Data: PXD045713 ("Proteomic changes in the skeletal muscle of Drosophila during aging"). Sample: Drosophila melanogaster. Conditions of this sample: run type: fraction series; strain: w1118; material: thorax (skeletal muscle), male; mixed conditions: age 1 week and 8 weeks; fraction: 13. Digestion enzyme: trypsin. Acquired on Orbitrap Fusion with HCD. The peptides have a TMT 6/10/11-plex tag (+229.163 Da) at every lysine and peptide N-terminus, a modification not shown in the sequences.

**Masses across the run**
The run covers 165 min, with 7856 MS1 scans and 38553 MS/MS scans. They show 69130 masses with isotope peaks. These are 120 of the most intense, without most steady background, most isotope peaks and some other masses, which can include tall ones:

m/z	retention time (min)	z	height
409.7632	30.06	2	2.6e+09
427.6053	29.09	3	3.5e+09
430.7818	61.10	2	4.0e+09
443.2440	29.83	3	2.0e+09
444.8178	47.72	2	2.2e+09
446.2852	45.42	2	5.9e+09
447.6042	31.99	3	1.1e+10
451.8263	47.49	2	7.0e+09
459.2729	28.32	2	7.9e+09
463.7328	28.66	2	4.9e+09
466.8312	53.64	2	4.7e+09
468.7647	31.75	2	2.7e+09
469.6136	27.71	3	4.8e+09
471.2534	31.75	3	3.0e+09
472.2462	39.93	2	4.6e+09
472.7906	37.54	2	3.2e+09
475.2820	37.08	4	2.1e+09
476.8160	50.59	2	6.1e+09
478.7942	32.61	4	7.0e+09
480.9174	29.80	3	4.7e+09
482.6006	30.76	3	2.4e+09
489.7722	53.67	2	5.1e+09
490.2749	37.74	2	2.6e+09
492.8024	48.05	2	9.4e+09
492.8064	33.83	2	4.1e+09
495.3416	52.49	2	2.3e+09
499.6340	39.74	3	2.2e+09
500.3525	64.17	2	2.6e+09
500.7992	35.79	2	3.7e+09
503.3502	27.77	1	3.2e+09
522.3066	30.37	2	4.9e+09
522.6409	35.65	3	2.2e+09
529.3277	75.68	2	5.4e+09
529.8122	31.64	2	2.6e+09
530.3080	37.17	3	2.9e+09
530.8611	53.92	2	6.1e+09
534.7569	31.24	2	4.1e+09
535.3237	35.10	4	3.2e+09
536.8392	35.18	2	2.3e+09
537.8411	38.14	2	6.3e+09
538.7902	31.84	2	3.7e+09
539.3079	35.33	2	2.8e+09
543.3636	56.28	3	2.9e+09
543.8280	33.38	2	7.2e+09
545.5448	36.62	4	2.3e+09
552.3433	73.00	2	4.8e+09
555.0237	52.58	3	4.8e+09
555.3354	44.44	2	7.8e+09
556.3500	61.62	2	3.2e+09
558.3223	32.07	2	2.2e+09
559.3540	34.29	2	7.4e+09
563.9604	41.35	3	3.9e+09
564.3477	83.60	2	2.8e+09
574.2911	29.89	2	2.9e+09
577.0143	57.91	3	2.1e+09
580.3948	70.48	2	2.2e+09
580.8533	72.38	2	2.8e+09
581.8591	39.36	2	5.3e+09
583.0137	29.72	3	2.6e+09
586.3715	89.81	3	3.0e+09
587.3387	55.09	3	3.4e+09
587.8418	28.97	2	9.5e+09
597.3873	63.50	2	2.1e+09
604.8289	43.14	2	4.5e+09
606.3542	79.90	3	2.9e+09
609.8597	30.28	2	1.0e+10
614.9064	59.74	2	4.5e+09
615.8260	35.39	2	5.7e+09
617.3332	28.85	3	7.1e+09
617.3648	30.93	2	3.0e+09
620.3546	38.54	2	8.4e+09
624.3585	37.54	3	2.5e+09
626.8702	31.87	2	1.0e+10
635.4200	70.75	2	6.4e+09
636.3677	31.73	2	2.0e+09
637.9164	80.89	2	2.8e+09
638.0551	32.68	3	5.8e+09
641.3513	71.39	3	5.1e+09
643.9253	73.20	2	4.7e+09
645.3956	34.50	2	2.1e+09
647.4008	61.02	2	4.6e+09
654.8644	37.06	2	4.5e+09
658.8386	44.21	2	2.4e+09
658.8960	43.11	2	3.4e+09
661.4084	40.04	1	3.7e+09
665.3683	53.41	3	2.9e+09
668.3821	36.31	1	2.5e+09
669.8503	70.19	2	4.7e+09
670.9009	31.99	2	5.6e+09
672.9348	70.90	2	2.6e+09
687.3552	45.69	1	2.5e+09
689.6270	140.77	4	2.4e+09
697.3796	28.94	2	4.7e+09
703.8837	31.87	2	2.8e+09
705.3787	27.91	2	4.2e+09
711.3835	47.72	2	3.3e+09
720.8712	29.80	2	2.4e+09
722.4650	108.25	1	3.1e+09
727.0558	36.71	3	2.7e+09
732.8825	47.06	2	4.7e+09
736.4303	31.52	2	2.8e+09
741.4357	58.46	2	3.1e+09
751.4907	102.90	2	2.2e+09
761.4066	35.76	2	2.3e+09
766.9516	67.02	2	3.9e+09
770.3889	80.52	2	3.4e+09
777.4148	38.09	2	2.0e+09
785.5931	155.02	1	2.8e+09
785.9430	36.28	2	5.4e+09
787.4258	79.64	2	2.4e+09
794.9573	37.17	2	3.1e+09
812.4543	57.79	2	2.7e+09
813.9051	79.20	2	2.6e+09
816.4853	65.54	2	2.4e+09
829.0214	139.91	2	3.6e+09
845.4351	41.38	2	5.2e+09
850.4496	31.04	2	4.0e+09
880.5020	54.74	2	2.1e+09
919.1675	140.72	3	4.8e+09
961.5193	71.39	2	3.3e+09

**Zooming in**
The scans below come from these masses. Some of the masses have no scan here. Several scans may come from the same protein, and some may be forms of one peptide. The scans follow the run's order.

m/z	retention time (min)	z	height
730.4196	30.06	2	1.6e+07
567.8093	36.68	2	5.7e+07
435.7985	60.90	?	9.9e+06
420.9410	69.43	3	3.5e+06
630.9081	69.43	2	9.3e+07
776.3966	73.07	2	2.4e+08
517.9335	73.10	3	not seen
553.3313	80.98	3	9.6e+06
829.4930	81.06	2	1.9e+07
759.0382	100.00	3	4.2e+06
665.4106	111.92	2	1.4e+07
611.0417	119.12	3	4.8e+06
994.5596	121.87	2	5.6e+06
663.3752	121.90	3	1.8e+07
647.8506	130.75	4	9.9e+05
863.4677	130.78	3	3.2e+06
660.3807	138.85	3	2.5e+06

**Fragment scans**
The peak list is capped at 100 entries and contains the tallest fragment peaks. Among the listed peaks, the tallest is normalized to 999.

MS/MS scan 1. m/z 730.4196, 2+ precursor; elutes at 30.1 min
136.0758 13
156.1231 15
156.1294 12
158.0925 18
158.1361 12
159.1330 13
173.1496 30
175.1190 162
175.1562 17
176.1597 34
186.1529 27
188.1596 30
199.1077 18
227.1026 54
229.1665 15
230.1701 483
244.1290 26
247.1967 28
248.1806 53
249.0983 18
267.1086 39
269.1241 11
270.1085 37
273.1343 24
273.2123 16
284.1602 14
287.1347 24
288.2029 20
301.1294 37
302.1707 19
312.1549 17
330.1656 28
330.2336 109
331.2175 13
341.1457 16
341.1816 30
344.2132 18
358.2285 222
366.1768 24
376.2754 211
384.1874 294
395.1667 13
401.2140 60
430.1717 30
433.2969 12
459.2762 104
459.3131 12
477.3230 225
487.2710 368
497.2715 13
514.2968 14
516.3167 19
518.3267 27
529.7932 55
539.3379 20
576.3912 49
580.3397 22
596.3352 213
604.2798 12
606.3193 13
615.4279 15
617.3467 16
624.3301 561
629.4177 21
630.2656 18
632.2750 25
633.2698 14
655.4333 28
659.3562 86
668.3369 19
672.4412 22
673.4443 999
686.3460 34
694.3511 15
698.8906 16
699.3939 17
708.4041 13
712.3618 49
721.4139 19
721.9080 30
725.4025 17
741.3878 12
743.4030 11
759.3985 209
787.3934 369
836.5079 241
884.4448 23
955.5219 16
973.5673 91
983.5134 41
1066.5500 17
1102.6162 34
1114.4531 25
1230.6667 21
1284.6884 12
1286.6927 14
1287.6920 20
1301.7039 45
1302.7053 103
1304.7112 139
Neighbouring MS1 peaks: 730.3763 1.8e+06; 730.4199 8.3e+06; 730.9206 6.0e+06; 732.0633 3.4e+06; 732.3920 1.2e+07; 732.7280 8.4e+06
Leading candidate: NQNSNPVTK
How sure: tentative, 45%
From: MD-2-related lipid-recognition domain-containing protein (Dmel\CG33798, A1Z977), if the peptide is right
Matched peaks:
| m/z | ion |
|---|---|
| 230.17 | intact tag |
| 344.21 | b1 |
| 376.28 | y1 |
| 459.31 | y2-H2O |
| 477.32 | y2 |
| 576.39 | y3 |
| 655.43 | y4-H2O |
| 673.44 | y4 |
| 721.41 | prec-H2O++ |
| 721.91 | prec-NH3++ |
| 759.40 | a5 |
| 787.39 | b5 |
| 884.44 | b6 |
| 955.52 | a7 |
| 983.51 | b7 |
| 1066.55 | b8-H2O |

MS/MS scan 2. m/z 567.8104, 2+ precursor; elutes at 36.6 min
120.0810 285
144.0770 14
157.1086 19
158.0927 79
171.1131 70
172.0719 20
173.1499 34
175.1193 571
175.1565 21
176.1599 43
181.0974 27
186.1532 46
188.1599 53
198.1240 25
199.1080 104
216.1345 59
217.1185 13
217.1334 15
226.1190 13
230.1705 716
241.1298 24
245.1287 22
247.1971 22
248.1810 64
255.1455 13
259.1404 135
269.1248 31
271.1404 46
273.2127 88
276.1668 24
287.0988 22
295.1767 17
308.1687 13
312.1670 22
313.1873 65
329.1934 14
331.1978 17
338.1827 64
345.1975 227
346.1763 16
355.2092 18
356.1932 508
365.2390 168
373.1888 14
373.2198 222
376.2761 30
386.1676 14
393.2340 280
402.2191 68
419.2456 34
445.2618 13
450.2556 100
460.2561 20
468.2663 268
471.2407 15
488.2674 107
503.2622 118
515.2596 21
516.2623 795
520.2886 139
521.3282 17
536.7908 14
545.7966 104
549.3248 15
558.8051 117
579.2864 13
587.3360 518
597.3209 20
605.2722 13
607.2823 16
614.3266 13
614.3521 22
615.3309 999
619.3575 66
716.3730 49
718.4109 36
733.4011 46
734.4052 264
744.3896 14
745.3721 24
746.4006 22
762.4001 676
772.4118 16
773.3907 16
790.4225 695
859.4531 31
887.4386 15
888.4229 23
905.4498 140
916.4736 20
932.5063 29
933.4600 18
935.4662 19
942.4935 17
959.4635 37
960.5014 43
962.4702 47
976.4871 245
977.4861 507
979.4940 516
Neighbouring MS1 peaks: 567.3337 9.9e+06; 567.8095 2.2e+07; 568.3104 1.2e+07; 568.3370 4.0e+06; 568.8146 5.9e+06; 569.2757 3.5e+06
Leading candidate: DGNVFPTR
How sure: confident, 99%
From: SAM50-like protein CG7639 (CG7639, Q9V784)
Matched peaks:
| m/z | ion |
|---|---|
| 120.08 | imm. F |
| 144.08 | int GN-CO |
| 157.11 | y1-H2O |
| 158.09 | y1-NH3 |
| 171.11 | int PT-CO |
| 172.07 | int GN |
| 175.12 | y1 |
| 181.10 | int PT-H2O |
| 199.11 | int PT |
| 217.13 | int FP-CO |
| 230.17 | intact tag |
| 245.13 | int FP |
| 259.14 | y2-NH3 |
| 271.14 | int GNV |
| 276.17 | y2 |
| 345.20 | b1 |
| 346.18 | int FPT |
| 355.21 | y3-H2O |
| 356.19 | y3-NH3 |
| 373.22 | y3 |
| 402.22 | b2 |
| 488.27 | a3 |
| 503.26 | y4-NH3 |
| 516.26 | b3 |
| 520.29 | y4 |
| 558.81 | prec-H2O++ |
| 587.34 | a4 |
| 597.32 | b4-H2O |
| 615.33 | b4 |
| 619.36 | y5 |
| 716.37 | y6-NH3 |
| 733.40 | y6 |
| 734.41 | a5 |
| 744.39 | b5-H2O |
| 745.37 | b5-NH3 |
| 762.40 | b5 |
| 772.41 | y7-H2O |
| 773.39 | y7-NH3 |
| 790.42 | y7 |
| 859.45 | b6 |
| 932.51 | a7 |
| 942.49 | b7-H2O |
| 960.50 | b7 |

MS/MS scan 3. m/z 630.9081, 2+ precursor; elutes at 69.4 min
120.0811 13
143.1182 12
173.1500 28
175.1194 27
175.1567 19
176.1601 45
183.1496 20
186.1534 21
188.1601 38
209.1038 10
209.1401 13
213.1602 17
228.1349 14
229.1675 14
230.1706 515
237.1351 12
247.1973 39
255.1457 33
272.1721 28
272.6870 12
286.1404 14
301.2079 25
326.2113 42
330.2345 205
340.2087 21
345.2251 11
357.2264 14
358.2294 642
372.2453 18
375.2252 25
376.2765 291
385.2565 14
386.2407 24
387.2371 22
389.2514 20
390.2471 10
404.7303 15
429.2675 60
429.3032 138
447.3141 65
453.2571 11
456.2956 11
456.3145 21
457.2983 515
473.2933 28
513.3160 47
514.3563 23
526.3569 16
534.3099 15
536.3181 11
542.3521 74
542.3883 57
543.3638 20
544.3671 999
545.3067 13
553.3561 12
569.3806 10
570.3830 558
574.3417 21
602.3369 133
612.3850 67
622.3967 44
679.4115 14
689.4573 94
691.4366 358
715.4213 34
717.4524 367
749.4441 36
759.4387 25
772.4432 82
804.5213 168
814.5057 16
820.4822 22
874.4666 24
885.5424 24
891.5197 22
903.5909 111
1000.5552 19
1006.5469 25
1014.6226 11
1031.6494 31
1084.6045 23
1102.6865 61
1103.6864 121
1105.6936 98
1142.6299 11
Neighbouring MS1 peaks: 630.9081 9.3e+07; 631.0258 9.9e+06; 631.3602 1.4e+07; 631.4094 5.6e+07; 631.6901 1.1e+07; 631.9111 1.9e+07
Leading candidate: QVLFPAK
How sure: confident, 99%
From: Uncharacterized protein DmX (Rbcn-3A, Q24593)
Matched peaks:
| m/z | ion |
|---|---|
| 120.08 | imm. F |
| 213.16 | int VL |
| 230.17 | intact tag |
| 330.23 | a1 |
| 358.23 | b1 |
| 376.28 | y1 |
| 429.30 | a2 |
| 447.31 | y2 |
| 457.30 | b2 |
| 526.36 | y3-H2O |
| 542.39 | a3 |
| 544.37 | y3 |
| 553.36 | b3-NH3 |
| 570.38 | b3 |
| 622.40 | prec-NH3++ |
| 689.46 | a4 |
| 691.44 | y4 |
| 717.45 | b4 |
| 804.52 | y5 |
| 814.51 | b5 |
| 885.54 | b6 |
| 903.59 | y6 |
Further peaks fit a co-eluting peptide: AATEIGIDAAHVQLPR (3+), giving y1 175.12, y2 272.17, b2 372.25, y3 385.26, b3 473.29, y4 513.32, b4 602.34, y5 612.39, b5 715.42, y6 749.44, b6 772.44, y7 820.48, y8 891.52, b8 1000.56, y9 1006.55, b10 1142.63

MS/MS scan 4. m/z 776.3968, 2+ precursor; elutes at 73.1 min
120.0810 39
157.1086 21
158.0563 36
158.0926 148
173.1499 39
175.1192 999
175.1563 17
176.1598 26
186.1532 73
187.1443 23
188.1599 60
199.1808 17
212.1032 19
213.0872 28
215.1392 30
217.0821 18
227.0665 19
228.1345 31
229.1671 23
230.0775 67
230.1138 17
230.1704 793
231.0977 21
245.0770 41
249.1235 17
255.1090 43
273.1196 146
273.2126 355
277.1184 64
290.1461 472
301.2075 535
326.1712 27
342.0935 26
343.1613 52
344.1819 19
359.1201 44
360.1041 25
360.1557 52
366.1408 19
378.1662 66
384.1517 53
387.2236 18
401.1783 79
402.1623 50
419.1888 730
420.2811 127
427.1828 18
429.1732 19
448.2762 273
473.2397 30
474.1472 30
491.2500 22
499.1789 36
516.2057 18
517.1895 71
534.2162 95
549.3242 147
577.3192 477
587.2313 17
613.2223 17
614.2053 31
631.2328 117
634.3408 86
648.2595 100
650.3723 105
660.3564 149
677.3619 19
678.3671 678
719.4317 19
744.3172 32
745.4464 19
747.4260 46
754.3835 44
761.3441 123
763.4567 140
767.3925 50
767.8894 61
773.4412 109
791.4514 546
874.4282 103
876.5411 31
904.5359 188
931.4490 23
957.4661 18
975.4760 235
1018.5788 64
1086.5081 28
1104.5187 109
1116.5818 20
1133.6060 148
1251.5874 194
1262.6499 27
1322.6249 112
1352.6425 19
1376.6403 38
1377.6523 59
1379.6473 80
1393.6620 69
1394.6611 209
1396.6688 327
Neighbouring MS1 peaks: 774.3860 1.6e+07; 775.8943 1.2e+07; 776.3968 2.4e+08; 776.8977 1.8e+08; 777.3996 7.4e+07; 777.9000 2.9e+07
Leading candidate: AFETLLNDEDR
How sure: confident, 99%
From: GH15296p (Scp1, Q8MSI2)
Matched peaks:
| m/z | ion |
|---|---|
| 120.08 | imm. F |
| 157.11 | y1-H2O |
| 158.09 | y1-NH3 |
| 175.12 | y1 |
| 187.14 | int TL-CO |
| 213.09 | int ET-H2O |
| 215.14 | int TL |
| 217.08 | int DE-CO |
| 227.07 | int DE-H2O |
| 228.13 | int LN |
| 230.08 | int ND |
| 230.17 | intact tag |
| 231.10 | int ET |
| 245.08 | int DE |
| 249.12 | int FE-CO |
| 273.12 | y2-NH3 |
| 273.21 | a1 |
| 277.12 | int FE |
| 290.15 | y2 |
| 301.21 | b1 |
| 326.17 | int ETL-H2O |
| 342.09 | int DED-H2O |
| 343.16 | int LND |
| 344.18 | int ETL |
| 359.12 | int NDE |
| 360.10 | int DED |
| 360.16 | int FET-H2O |
| 378.17 | int FET |
| 401.18 | y3-H2O |
| 402.16 | y3-NH3 |
| 419.19 | y3 |
| 420.28 | a2 |
| 448.28 | b2 |
| 474.15 | int NDED |
| 491.25 | int FETL |
| 516.21 | y4-H2O |
| 517.19 | y4-NH3 |
| 534.22 | y4 |
| 549.32 | a3 |
| 577.32 | b3 |
| 631.23 | y5-NH3 |
| 648.26 | y5 |
| 650.37 | a4 |
| 660.36 | b4-H2O |
| 678.37 | b4 |
| 744.32 | y6-NH3 |
| 761.34 | y6 |
| 763.46 | a5 |
| 767.39 | prec-H2O++ |
| 767.89 | prec-NH3++ |
| 773.44 | b5-H2O |
| 791.45 | b5 |
| 874.43 | y7 |
| 876.54 | a6 |
| 904.54 | b6 |
| 957.47 | y8-H2O |
| 975.48 | y8 |
| 1018.58 | b7 |
| 1086.51 | y9-H2O |
| 1104.52 | y9 |
| 1116.58 | b8-NH3 |
| 1133.61 | b8 |
| 1251.59 | y10 |
| 1262.65 | b9 |

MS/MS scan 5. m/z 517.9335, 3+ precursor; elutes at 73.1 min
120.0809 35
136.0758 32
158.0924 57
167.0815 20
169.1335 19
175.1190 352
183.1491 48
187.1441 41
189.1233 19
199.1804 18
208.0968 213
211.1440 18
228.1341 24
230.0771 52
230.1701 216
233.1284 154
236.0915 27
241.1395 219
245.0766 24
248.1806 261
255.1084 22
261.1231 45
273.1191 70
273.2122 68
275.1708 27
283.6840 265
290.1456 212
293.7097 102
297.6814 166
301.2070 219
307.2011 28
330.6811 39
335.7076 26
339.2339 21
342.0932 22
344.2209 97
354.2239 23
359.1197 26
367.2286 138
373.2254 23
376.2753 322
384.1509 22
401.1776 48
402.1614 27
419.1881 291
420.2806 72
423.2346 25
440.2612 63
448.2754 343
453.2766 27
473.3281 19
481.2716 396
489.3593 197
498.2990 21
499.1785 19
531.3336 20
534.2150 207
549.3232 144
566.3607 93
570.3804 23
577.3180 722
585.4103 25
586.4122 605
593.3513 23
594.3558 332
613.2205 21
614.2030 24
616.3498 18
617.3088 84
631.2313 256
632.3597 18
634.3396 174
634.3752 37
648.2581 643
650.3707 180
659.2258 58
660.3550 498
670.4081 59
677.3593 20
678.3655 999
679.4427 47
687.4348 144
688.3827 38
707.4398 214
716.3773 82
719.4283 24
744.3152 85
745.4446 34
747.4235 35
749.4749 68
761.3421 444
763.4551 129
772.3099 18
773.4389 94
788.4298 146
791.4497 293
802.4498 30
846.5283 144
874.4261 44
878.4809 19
The same neutral mass as scan 4, in a different charge state and at about the same time. Shared peaks include that scan's b5, y1, y2, y3, y4, y5, y6 and y7.
Leading candidate: AFETLLNDEDR
How sure: confident, 99%
From: GH15296p (Scp1, Q8MSI2)
Matched peaks:
| m/z | ion |
|---|---|
| 120.08 | imm. F |
| 158.09 | y1-NH3 |
| 175.12 | y1 |
| 228.13 | int LN |
| 230.08 | int ND |
| 230.17 | intact tag |
| 245.08 | int DE |
| 273.12 | y2-NH3 |
| 273.21 | a1 |
| 290.15 | y2 |
| 301.21 | b1 |
| 359.12 | int NDE |
| 401.18 | y3-H2O |
| 402.16 | y3-NH3 |
| 419.19 | y3 |
| 420.28 | a2 |
| 448.28 | b2 |
| 534.22 | y4 |
| 549.32 | a3 |
| 577.32 | b3 |
| 631.23 | y5-NH3 |
| 648.26 | y5 |
| 650.37 | a4 |
| 660.36 | b4-H2O |
| 678.37 | b4 |
| 744.32 | y6-NH3 |
| 761.34 | y6 |
| 763.46 | a5 |
| 773.44 | b5-H2O |
| 791.45 | b5 |
| 874.43 | y7 |

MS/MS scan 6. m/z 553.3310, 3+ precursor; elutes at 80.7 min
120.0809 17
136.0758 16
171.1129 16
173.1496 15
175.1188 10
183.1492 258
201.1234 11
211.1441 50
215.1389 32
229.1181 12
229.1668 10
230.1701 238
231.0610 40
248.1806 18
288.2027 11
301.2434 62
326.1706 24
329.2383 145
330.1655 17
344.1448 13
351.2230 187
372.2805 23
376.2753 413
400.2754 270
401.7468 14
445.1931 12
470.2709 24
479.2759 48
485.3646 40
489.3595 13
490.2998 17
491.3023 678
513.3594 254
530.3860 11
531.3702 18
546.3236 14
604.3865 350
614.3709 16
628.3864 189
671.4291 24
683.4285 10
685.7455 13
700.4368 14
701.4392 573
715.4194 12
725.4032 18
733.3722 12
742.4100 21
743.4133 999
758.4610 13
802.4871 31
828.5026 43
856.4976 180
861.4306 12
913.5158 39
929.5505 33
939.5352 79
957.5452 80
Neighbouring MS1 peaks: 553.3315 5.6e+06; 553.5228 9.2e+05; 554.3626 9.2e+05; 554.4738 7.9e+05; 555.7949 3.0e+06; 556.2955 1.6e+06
Leading candidate: VAIDDITPIDK
How sure: confident, 99%
From: GH15296p (Scp1, Q8MSI2)
Matched peaks:
| m/z | ion |
|---|---|
| 183.15 | int PI-CO |
| 201.12 | int ID-CO |
| 211.14 | int PI |
| 215.14 | int IT |
| 229.12 | int ID |
| 230.17 | intact tag |
| 231.06 | int DD |
| 301.24 | a1 |
| 326.17 | int PID |
| 329.24 | b1 |
| 330.17 | int DIT |
| 344.14 | int IDD |
| 351.22 | y4++ |
| 372.28 | a2 |
| 376.28 | y1 |
| 400.28 | b2 |
| 401.75 | y5++ |
| 445.19 | int DDIT |
| 485.36 | a3 |
| 491.30 | y2 |
| 513.36 | b3 |
| 604.39 | y3 |
| 628.39 | b4 |
| 683.43 | y4-H2O |
| 701.44 | y4 |
| 715.42 | a5 |
| 725.40 | b5-H2O |
| 743.41 | b5 |
| 802.49 | y5 |
| 828.50 | a6 |
| 856.50 | b6 |
| 929.55 | a7 |
| 939.54 | b7-H2O |
| 957.55 | b7 |

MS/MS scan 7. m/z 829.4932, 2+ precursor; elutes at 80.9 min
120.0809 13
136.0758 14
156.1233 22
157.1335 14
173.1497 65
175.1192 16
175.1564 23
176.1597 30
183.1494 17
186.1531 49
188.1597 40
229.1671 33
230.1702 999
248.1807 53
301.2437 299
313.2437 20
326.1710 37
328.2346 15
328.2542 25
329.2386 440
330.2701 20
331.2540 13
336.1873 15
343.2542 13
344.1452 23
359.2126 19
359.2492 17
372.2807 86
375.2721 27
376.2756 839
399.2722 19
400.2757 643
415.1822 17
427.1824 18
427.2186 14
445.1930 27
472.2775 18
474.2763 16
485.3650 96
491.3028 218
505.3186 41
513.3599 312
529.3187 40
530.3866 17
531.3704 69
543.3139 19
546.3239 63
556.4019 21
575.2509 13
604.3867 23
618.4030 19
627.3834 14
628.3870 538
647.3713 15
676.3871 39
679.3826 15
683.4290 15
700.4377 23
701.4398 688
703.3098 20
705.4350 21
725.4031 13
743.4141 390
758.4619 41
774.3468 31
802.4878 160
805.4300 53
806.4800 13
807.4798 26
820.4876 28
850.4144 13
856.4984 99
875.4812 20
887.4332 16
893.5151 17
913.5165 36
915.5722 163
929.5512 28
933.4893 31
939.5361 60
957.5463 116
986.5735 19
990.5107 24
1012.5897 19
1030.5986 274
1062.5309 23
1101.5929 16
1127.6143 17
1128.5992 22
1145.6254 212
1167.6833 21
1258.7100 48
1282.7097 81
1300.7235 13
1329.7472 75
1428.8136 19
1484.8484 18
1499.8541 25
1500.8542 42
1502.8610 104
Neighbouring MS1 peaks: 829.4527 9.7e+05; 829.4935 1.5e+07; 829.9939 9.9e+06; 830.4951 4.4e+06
Same neutral mass as scan 6, in a different charge state and at about the same time. Shared peaks include scan 6's b5, b6, b7, y1, y2, y3, y4 and y5.
Leading candidate: VAIDDITPIDK
How sure: confident, 99%
From: GH15296p (Scp1, Q8MSI2)
Matched peaks:
| m/z | ion |
|---|---|
| 230.17 | intact tag |
| 301.24 | a1 |
| 326.17 | int PID |
| 329.24 | b1 |
| 344.15 | int IDD |
| 359.25 | y1-NH3 |
| 372.28 | a2 |
| 376.28 | y1 |
| 400.28 | b2 |
| 415.18 | int AIDD |
| 427.22 | int DITP |
| 445.19 | int DDIT |
| 474.28 | y2-NH3 |
| 485.37 | a3 |
| 491.30 | y2 |
| 513.36 | b3 |
| 604.39 | y3 |
| 628.39 | b4 |
| 683.43 | y4-H2O |
| 701.44 | y4 |
| 725.40 | b5-H2O |
| 743.41 | b5 |
| 802.49 | y5 |
| 820.49 | prec-H2O++ |
| 856.50 | b6 |
| 915.57 | y6 |
| 929.55 | a7 |
| 939.54 | b7-H2O |
| 957.55 | b7 |
| 1012.59 | y7-H2O |
| 1030.60 | y7 |
| 1127.61 | y8-H2O |
| 1128.60 | y8-NH3 |
| 1145.63 | y8 |
| 1167.68 | b9 |
| 1258.71 | y9 |
| 1282.71 | b10 |
| 1329.75 | y10 |

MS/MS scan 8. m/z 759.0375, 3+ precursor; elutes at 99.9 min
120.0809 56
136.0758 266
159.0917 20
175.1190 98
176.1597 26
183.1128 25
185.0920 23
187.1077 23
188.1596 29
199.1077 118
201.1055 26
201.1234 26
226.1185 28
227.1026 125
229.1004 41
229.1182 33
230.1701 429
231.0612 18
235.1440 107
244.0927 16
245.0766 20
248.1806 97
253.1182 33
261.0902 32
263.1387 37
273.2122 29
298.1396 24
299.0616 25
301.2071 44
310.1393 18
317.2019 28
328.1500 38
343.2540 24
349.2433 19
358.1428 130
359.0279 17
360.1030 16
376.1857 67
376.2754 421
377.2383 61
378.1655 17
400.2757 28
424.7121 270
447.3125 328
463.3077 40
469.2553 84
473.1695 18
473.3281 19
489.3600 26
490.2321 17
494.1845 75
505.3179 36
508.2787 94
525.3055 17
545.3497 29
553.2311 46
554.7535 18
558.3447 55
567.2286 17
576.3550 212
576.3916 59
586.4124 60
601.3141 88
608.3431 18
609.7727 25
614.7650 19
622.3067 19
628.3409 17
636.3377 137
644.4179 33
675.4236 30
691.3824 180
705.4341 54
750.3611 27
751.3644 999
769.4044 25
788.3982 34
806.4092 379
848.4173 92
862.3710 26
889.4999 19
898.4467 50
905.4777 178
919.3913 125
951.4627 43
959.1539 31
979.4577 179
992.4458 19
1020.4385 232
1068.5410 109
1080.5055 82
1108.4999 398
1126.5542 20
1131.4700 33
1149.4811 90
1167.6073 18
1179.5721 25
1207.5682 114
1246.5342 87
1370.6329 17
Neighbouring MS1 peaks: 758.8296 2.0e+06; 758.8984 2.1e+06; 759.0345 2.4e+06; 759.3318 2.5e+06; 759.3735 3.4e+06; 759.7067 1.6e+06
Leading candidate: FMQDPMEVYVDDEAK
How sure: confident, 99%
From: ATP-dependent RNA helicase WM6 (Hel25E, Q27268)
Matched peaks:
| m/z | ion |
|---|---|
| 120.08 | imm. F |
| 136.08 | imm. Y |
| 201.11 | int PM-CO |
| 201.12 | int EV-CO |
| 229.10 | int PM |
| 229.12 | int EV |
| 230.17 | intact tag |
| 231.06 | int DD |
| 235.14 | int VY-CO |
| 244.09 | int QD |
| 245.08 | int DE |
| 261.09 | int ME |
| 263.14 | int VY |
| 349.24 | a1 |
| 358.14 | int PME |
| 360.10 | int DDE |
| 376.28 | y1 |
| 377.24 | b1 |
| 378.17 | int YVD |
| 447.31 | y2 |
| 473.17 | int DPME |
| 508.28 | b2 |
| 558.34 | y3-H2O |
| 576.36 | y3 |
| 608.34 | a3 |
| 636.34 | b3 |
| 691.38 | y4 |
| 751.36 | b4 |
| 788.40 | y5-H2O |
| 806.41 | y5 |
| 848.42 | b5 |
| 905.48 | y6 |
| 951.46 | a6 |
| 979.46 | b6 |
| 1068.54 | y7 |
| 1080.51 | a7 |
| 1108.50 | b7 |
| 1167.61 | y8 |
| 1179.57 | a8 |
| 1207.57 | b8 |
| 1370.63 | b9 |

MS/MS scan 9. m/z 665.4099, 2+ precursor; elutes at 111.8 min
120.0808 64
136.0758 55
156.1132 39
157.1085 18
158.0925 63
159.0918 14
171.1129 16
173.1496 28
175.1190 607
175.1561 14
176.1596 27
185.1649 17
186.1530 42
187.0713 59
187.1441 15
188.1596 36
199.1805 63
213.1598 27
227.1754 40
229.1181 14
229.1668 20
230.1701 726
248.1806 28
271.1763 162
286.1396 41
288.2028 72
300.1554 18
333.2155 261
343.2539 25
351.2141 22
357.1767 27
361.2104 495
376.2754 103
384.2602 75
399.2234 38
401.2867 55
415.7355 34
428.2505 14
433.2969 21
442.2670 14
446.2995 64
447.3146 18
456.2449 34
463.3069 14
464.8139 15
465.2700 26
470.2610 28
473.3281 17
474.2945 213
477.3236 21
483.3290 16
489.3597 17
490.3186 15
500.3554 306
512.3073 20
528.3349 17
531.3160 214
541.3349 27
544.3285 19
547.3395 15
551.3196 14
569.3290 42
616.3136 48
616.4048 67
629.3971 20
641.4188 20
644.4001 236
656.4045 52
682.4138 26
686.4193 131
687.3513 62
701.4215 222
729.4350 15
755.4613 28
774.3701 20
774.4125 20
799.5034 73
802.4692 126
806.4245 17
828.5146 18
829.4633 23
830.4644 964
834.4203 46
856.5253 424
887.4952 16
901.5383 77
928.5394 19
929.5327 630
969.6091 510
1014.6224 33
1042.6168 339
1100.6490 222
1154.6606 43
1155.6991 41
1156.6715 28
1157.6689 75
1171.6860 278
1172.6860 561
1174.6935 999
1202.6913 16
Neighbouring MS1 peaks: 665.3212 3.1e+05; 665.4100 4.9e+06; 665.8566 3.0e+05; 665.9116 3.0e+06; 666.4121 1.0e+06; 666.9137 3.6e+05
Leading candidate: MLGLGEVLIR
How sure: confident, 99%
From: Hemolectin (Hml, Q9U5D0)
Matched peaks:
| m/z | ion |
|---|---|
| 157.11 | y1-H2O |
| 158.09 | y1-NH3 |
| 171.11 | int LG |
| 175.12 | y1 |
| 185.16 | int VL-CO |
| 187.07 | int GE |
| 199.18 | int LI-CO |
| 213.16 | int VL |
| 227.18 | int LI |
| 229.12 | int EV |
| 230.17 | intact tag |
| 271.18 | y2-NH3 |
| 286.14 | int GEV |
| 288.20 | y2 |
| 300.16 | int LGE |
| 333.22 | a1 |
| 357.18 | int GLGE |
| 361.21 | b1 |
| 384.26 | y3-NH3 |
| 399.22 | int LGEV |
| 401.29 | y3 |
| 446.30 | a2 |
| 474.29 | b2 |
| 483.33 | y4-NH3 |
| 500.36 | y4 |
| 531.32 | b3 |
| 616.40 | a4 |
| 629.40 | y5 |
| 644.40 | b4 |
| 656.40 | prec-H2O++ |
| 686.42 | y6 |
| 701.42 | b5 |
| 799.50 | y7 |
| 802.47 | a6 |
| 830.46 | b6 |
| 856.53 | y8 |
| 901.54 | a7 |
| 929.53 | b7 |
| 969.61 | y9 |
| 1014.62 | a8 |
| 1042.62 | b8 |
| 1155.70 | b9 |

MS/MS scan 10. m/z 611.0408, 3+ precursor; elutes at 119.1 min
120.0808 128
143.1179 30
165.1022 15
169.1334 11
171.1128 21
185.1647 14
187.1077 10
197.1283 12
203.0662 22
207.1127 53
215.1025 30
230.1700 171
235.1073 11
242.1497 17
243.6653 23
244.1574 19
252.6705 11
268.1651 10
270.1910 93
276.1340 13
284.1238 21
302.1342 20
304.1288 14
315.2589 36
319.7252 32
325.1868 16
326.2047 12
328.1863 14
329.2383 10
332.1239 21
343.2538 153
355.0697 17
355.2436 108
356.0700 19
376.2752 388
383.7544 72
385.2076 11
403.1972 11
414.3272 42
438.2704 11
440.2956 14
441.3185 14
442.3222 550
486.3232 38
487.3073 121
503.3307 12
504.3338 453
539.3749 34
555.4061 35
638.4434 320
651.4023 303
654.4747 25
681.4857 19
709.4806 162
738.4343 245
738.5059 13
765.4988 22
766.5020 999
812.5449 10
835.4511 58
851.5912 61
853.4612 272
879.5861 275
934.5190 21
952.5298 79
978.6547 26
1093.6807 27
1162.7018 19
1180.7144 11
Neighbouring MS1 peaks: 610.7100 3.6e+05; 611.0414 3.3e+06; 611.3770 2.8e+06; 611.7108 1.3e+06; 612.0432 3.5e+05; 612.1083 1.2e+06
Leading candidate: LVPVAGLVDSFQK
How sure: confident, 99%
From: ATP synthase subunit d, mitochondrial (ATPsynD, Q24251)
Matched peaks:
| m/z | ion |
|---|---|
| 120.08 | imm. F |
| 143.12 | int VA-CO |
| 169.13 | int VP-CO |
| 171.11 | int VA |
| 187.11 | int VD-CO |
| 197.13 | int VP |
| 203.07 | int DS |
| 207.11 | int SF-CO |
| 215.10 | int VD |
| 230.17 | intact tag |
| 235.11 | int SF |
| 242.15 | int AGL |
| 244.16 | y2-NH3++ |
| 252.67 | y2++ |
| 268.17 | int PVA |
| 276.13 | int FQ |
| 284.12 | int VDS-H2O |
| 302.13 | int VDS |
| 315.26 | a1 |
| 325.19 | int PVAG |
| 326.20 | y3++ |
| 328.19 | int LVD |
| 343.25 | b1 |
| 376.28 | y1 |
| 385.21 | int GLVD |
| 414.33 | a2 |
| 438.27 | int PVAGL |
| 442.32 | b2 |
| 486.32 | y2-H2O |
| 487.31 | y2-NH3 |
| 504.33 | y2 |
| 539.37 | b3 |
| 638.44 | b4 |
| 651.40 | y3 |
| 681.49 | a5 |
| 709.48 | b5 |
| 738.43 | y4 |
| 738.51 | a6 |
| 766.50 | b6 |
| 835.45 | y5-H2O |
| 851.59 | a7 |
| 853.46 | y5 |
| 879.59 | b7 |
| 934.52 | y6-H2O |
| 952.53 | y6 |
| 978.65 | b8 |
| 1093.68 | b9 |
| 1162.70 | b10-H2O |
| 1180.71 | b10 |

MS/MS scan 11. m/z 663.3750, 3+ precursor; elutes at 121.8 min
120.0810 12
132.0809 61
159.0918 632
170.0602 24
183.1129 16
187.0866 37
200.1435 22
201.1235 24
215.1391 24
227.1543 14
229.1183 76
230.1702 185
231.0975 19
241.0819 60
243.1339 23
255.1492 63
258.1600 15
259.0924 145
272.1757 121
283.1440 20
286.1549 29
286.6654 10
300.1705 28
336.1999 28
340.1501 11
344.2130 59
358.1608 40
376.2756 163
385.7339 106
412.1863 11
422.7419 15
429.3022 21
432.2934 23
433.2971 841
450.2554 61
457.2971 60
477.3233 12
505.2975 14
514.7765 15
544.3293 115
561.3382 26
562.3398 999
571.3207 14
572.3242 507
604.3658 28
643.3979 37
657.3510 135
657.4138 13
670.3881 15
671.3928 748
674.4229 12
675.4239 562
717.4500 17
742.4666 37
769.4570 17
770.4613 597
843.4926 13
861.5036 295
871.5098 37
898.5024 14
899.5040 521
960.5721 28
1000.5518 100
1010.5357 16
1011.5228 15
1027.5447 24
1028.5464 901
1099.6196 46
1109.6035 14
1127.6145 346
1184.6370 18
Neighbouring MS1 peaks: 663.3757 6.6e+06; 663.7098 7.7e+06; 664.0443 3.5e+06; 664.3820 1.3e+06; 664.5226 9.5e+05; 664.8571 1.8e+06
Leading candidate: NLDVVEEVWLEGK
How sure: confident, 99%
From: glutathione transferase (GstT3, E1JJS1)
Matched peaks:
| m/z | ion |
|---|---|
| 159.09 | imm. W |
| 201.12 | int LD-CO |
| 215.14 | int LE-CO |
| 229.12 | int LD |
| 230.17 | intact tag |
| 231.10 | int EE-CO |
| 241.08 | int EE-H2O |
| 243.13 | int LE |
| 258.16 | int VW-CO |
| 259.09 | int EE |
| 272.18 | int WL-CO |
| 286.15 | int VW |
| 300.17 | int WL |
| 340.15 | int VEE-H2O |
| 344.21 | b1 |
| 358.16 | int VEE |
| 376.28 | y1 |
| 422.74 | y5-NH3++ |
| 429.30 | a2 |
| 433.30 | y2 |
| 457.30 | b2 |
| 544.33 | a3 |
| 562.34 | y3 |
| 572.32 | b3 |
| 643.40 | a4 |
| 657.41 | y4-H2O |
| 671.39 | b4 |
| 675.42 | y4 |
| 742.47 | a5 |
| 770.46 | b5 |
| 843.49 | y5-H2O |
| 861.50 | y5 |
| 871.51 | a6 |
| 899.50 | b6 |
| 960.57 | y6 |
| 1000.55 | a7 |
| 1010.54 | b7-H2O |
| 1011.52 | b7-NH3 |
| 1028.55 | b7 |
| 1099.62 | a8 |
| 1109.60 | b8-H2O |
| 1127.61 | b8 |

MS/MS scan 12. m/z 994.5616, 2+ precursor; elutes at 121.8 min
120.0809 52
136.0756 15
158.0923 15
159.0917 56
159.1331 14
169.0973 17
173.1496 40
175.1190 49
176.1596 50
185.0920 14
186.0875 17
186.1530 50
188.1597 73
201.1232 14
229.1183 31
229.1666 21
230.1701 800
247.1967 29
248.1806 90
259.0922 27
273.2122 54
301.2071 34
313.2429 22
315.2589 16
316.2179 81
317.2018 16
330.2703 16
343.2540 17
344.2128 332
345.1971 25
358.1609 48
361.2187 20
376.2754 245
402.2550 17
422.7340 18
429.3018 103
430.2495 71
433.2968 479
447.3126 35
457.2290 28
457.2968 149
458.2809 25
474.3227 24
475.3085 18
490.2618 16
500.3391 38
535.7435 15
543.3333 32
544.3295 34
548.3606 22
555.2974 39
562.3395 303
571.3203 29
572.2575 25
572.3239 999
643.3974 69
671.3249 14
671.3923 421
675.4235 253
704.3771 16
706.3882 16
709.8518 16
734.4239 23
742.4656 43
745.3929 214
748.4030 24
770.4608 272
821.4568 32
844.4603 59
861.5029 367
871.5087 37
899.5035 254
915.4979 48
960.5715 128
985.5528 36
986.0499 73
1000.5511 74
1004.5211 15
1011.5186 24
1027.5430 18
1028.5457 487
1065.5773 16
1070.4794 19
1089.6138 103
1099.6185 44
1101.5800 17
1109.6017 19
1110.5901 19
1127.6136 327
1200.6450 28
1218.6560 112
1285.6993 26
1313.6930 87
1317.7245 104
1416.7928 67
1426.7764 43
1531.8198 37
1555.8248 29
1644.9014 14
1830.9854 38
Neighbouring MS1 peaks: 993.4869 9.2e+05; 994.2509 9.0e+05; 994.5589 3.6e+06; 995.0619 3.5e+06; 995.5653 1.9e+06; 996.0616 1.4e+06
Same neutral mass as scan 11, in a different charge state and at about the same time. The peaks in common include that scan's b7, b8, y1, y2, y3, y4, y5 and y6.
Leading candidate: NLDVVEEVWLEGK
How sure: confident, 99%
From: glutathione transferase (GstT3, E1JJS1)
Matched peaks:
| m/z | ion |
|---|---|
| 159.09 | imm. W |
| 201.12 | int LD-CO |
| 229.12 | int LD |
| 230.17 | intact tag |
| 259.09 | int EE |
| 316.22 | a1 |
| 344.21 | b1 |
| 358.16 | int VEE |
| 376.28 | y1 |
| 429.30 | a2 |
| 433.30 | y2 |
| 457.23 | int VVEE |
| 457.30 | b2 |
| 544.33 | a3 |
| 555.30 | b3-NH3 |
| 562.34 | y3 |
| 572.32 | b3 |
| 643.40 | a4 |
| 671.39 | b4 |
| 675.42 | y4 |
| 742.47 | a5 |
| 770.46 | b5 |
| 861.50 | y5 |
| 871.51 | a6 |
| 899.50 | b6 |
| 960.57 | y6 |
| 985.55 | prec-H2O++ |
| 986.05 | prec-NH3++ |
| 1000.55 | a7 |
| 1011.52 | b7-NH3 |
| 1028.55 | b7 |
| 1089.61 | y7 |
| 1099.62 | a8 |
| 1109.60 | b8-H2O |
| 1110.59 | b8-NH3 |
| 1127.61 | b8 |
| 1200.65 | y8-H2O |
| 1218.66 | y8 |
| 1285.70 | a9 |
| 1313.69 | b9 |
| 1317.72 | y9 |
| 1416.79 | y10 |
| 1426.78 | b10 |
| 1531.82 | y11 |
| 1555.82 | b11 |
| 1644.90 | y12 |

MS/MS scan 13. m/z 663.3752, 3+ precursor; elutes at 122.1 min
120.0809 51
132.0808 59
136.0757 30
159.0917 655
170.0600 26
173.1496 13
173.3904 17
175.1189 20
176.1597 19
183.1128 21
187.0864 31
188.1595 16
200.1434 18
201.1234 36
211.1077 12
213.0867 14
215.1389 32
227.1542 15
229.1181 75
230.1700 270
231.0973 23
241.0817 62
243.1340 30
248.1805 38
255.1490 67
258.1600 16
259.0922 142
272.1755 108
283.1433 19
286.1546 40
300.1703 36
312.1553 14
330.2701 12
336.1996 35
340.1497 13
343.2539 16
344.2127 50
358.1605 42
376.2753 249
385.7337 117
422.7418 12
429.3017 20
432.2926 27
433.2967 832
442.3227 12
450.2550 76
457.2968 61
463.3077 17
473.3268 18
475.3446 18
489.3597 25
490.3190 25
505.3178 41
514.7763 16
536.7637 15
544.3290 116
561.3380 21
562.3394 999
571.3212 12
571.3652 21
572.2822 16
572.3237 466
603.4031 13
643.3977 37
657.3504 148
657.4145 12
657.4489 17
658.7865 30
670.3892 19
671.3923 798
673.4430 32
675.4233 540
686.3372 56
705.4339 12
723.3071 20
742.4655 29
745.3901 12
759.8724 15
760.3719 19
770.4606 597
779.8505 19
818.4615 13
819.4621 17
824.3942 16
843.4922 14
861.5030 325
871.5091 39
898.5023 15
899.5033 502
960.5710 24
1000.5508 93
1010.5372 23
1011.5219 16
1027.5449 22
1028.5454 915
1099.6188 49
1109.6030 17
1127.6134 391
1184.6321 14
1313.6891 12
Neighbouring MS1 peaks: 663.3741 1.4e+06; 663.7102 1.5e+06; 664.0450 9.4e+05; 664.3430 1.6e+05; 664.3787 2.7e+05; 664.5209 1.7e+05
Same precursor as scan 11 and at about the same time. The peaks in common include that scan's b7, b8, y1, y2, y3, y4, y5 and y6.
Leading candidate: NLDVVEEVWLEGK
How sure: confident, 99%
From: glutathione transferase (GstT3, E1JJS1)
Matched peaks:
| m/z | ion |
|---|---|
| 159.09 | imm. W |
| 201.12 | int LD-CO |
| 215.14 | int LE-CO |
| 229.12 | int LD |
| 230.17 | intact tag |
| 231.10 | int EE-CO |
| 241.08 | int EE-H2O |
| 243.13 | int LE |
| 258.16 | int VW-CO |
| 259.09 | int EE |
| 272.18 | int WL-CO |
| 286.15 | int VW |
| 300.17 | int WL |
| 340.15 | int VEE-H2O |
| 344.21 | b1 |
| 358.16 | int VEE |
| 376.28 | y1 |
| 422.74 | y5-NH3++ |
| 429.30 | a2 |
| 433.30 | y2 |
| 457.30 | b2 |
| 544.33 | a3 |
| 562.34 | y3 |
| 572.32 | b3 |
| 643.40 | a4 |
| 657.41 | y4-H2O |
| 671.39 | b4 |
| 675.42 | y4 |
| 742.47 | a5 |
| 770.46 | b5 |
| 843.49 | y5-H2O |
| 861.50 | y5 |
| 871.51 | a6 |
| 899.50 | b6 |
| 960.57 | y6 |
| 1000.55 | a7 |
| 1010.54 | b7-H2O |
| 1011.52 | b7-NH3 |
| 1028.55 | b7 |
| 1099.62 | a8 |
| 1109.60 | b8-H2O |
| 1127.61 | b8 |
| 1313.69 | b9 |

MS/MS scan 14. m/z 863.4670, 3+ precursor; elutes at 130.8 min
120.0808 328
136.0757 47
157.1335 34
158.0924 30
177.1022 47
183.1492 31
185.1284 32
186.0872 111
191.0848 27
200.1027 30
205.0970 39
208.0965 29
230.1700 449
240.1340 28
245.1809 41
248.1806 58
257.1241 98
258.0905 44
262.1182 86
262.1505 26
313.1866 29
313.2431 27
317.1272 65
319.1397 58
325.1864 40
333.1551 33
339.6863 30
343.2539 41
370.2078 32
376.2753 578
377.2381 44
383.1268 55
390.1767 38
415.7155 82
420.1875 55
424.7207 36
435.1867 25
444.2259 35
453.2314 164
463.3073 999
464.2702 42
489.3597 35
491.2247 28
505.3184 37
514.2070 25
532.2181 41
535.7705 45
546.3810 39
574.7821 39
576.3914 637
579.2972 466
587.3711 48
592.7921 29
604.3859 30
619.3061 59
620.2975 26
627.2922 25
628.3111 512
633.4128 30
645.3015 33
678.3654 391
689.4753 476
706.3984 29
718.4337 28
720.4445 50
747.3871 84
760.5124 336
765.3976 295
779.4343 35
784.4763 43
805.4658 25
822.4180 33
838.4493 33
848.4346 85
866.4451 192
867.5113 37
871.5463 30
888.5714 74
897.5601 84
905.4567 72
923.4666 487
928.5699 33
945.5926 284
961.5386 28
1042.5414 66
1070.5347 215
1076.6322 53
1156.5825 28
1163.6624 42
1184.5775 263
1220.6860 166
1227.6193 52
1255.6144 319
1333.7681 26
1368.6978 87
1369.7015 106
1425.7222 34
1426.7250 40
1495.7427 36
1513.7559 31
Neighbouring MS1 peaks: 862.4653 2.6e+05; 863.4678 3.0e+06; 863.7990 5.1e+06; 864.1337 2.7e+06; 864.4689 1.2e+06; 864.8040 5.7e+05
Leading candidate: FSDVSTGFNAIGSMGQALISK
How sure: confident, 99%
From: Gamma-tubulin complex component 3 (Grip91, Q9XYP8)
Matched peaks:
| m/z | ion |
|---|---|
| 120.08 | imm. F |
| 157.13 | int AI-CO |
| 158.09 | int NA-CO |
| 177.10 | int GF-CO |
| 185.13 | int AI |
| 186.09 | int NA |
| 200.10 | int QA |
| 205.10 | int GF |
| 230.17 | intact tag |
| 257.12 | int GQA |
| 262.12 | int FN |
| 313.19 | int QAL |
| 317.13 | int MGQ |
| 319.14 | int GFN |
| 333.16 | int FNA |
| 370.21 | int GQAL |
| 376.28 | y1 |
| 377.24 | b1 |
| 390.18 | int GFNA |
| 420.19 | int TGFN |
| 463.31 | y2 |
| 464.27 | b2 |
| 576.39 | y3 |
| 579.30 | b3 |
| 678.37 | b4 |
| 689.48 | y4 |
| 747.39 | b5-H2O |
| 760.51 | y5 |
| 765.40 | b5 |
| 838.45 | a6 |
| 848.43 | b6-H2O |
| 866.45 | b6 |
| 871.55 | y6-NH3 |
| 888.57 | y6 |
| 905.46 | b7-H2O |
| 923.47 | b7 |
| 928.57 | y7-NH3 |
| 945.59 | y7 |
| 1042.54 | a8 |
| 1070.53 | b8 |
| 1076.63 | y8 |
| 1156.58 | a9 |
| 1163.66 | y9 |
| 1184.58 | b9 |
| 1220.69 | y10 |
| 1227.62 | a10 |
| 1255.61 | b10 |
| 1333.77 | y11 |
| 1368.70 | b11 |
| 1369.70 | b11 isotope |
| 1425.72 | b12 |
| 1426.73 | b12 isotope |

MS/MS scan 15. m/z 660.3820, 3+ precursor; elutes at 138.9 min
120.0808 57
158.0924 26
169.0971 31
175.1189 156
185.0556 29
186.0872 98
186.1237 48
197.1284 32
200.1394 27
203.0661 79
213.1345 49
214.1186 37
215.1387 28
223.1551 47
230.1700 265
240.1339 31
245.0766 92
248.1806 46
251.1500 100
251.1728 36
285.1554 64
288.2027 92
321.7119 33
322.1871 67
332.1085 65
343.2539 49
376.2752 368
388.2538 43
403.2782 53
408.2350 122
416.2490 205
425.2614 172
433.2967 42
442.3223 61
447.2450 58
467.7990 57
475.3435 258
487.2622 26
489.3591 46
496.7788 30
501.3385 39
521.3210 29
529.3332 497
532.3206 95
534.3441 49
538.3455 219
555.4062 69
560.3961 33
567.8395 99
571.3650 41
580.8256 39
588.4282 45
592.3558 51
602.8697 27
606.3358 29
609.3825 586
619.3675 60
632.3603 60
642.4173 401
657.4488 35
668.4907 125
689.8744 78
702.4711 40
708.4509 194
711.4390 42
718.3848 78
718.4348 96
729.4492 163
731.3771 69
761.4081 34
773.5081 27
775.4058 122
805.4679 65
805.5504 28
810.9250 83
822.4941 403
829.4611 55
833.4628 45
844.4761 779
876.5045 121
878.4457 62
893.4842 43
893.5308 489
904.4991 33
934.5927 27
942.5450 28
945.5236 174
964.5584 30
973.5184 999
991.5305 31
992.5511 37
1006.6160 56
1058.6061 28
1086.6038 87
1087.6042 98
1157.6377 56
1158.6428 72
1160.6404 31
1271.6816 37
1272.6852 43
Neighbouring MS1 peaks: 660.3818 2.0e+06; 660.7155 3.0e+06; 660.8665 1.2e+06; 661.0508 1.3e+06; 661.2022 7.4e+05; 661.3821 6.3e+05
Leading candidate: WLLSDEIANVALHLR
How sure: confident, 99%
From: Decaprenyl diphosphate synthase subunit 2, isoform A (Pdss2, Q9VP87)
Matched peaks:
| m/z | ion |
|---|---|
| 158.09 | y1-NH3 |
| 175.12 | y1 |
| 185.06 | int SD-H2O |
| 186.09 | int AN |
| 186.12 | int NV-CO |
| 203.07 | int SD |
| 213.13 | y3++ |
| 214.12 | int NV |
| 223.16 | int LH-CO |
| 230.17 | intact tag |
| 245.08 | int DE |
| 251.15 | int LH |
| 285.16 | int ANV |
| 288.20 | y2 |
| 322.19 | int ALH |
| 332.11 | int SDE |
| 388.25 | a1 |
| 408.24 | y3-NH3 |
| 416.25 | b1 |
| 425.26 | y3 |
| 501.34 | a2 |
| 521.32 | y4-NH3 |
| 529.33 | b2 |
| 538.35 | y4 |
| 592.36 | y5-NH3 |
| 609.38 | y5 |
| 642.42 | b3 |
| 708.45 | y6 |
| 711.44 | b4-H2O |
| 729.45 | b4 |
| 805.47 | y7-NH3 |
| 822.49 | y7 |
| 844.48 | b5 |
| 876.50 | y8-NH3 |
| 893.53 | y8 |
| 945.52 | a6 |
| 973.52 | b6 |
| 1006.62 | y9 |
| 1058.61 | a7 |
| 1086.60 | b7 |
| 1087.60 | b7 isotope |
| 1157.64 | b8 |
| 1158.64 | b8 isotope |
| 1271.68 | b9 |
| 1272.69 | b9 isotope |

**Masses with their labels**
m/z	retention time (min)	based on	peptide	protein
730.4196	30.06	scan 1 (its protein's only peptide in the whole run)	NQNSNPVTK (only a guess)	MD-2-related lipid-recognition domain-containing protein (A1Z977), if the peptide is right (rests on one peptide)
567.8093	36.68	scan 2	DGNVFPTR	CG7639
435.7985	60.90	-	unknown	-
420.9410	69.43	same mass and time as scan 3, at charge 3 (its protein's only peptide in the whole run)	QVLFPAK	Rbcn-3A (rests on one peptide)
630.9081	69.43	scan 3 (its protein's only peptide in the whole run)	QVLFPAK	Rbcn-3A (rests on one peptide)
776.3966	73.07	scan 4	AFETLLNDEDR	Scp1
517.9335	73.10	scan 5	AFETLLNDEDR	Scp1
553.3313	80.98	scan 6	VAIDDITPIDK	Scp1
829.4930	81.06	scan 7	VAIDDITPIDK	Scp1
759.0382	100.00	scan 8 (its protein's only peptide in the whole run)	FMQDPMEVYVDDEAK	Hel25E (rests on one peptide)
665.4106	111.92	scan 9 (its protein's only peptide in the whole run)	MLGLGEVLIR	Hml (rests on one peptide)
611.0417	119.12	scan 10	LVPVAGLVDSFQK	ATPsynD
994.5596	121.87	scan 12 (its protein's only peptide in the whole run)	NLDVVEEVWLEGK	GstT3 (rests on one peptide)
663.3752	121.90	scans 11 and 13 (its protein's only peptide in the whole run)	NLDVVEEVWLEGK	GstT3 (rests on one peptide)
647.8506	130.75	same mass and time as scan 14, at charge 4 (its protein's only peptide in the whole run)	FSDVSTGFNAIGSMGQALISK	Grip91 (rests on one peptide)
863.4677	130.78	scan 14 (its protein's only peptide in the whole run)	FSDVSTGFNAIGSMGQALISK	Grip91 (rests on one peptide)
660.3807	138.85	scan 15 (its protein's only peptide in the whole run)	WLLSDEIANVALHLR	Pdss2 (rests on one peptide)

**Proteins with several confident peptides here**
- Scans 4, 5, 6 and 7: 2 peptides of GH15296p (Scp1, Q8MSI2). These scans cover residues 134-155 of its 189 residues.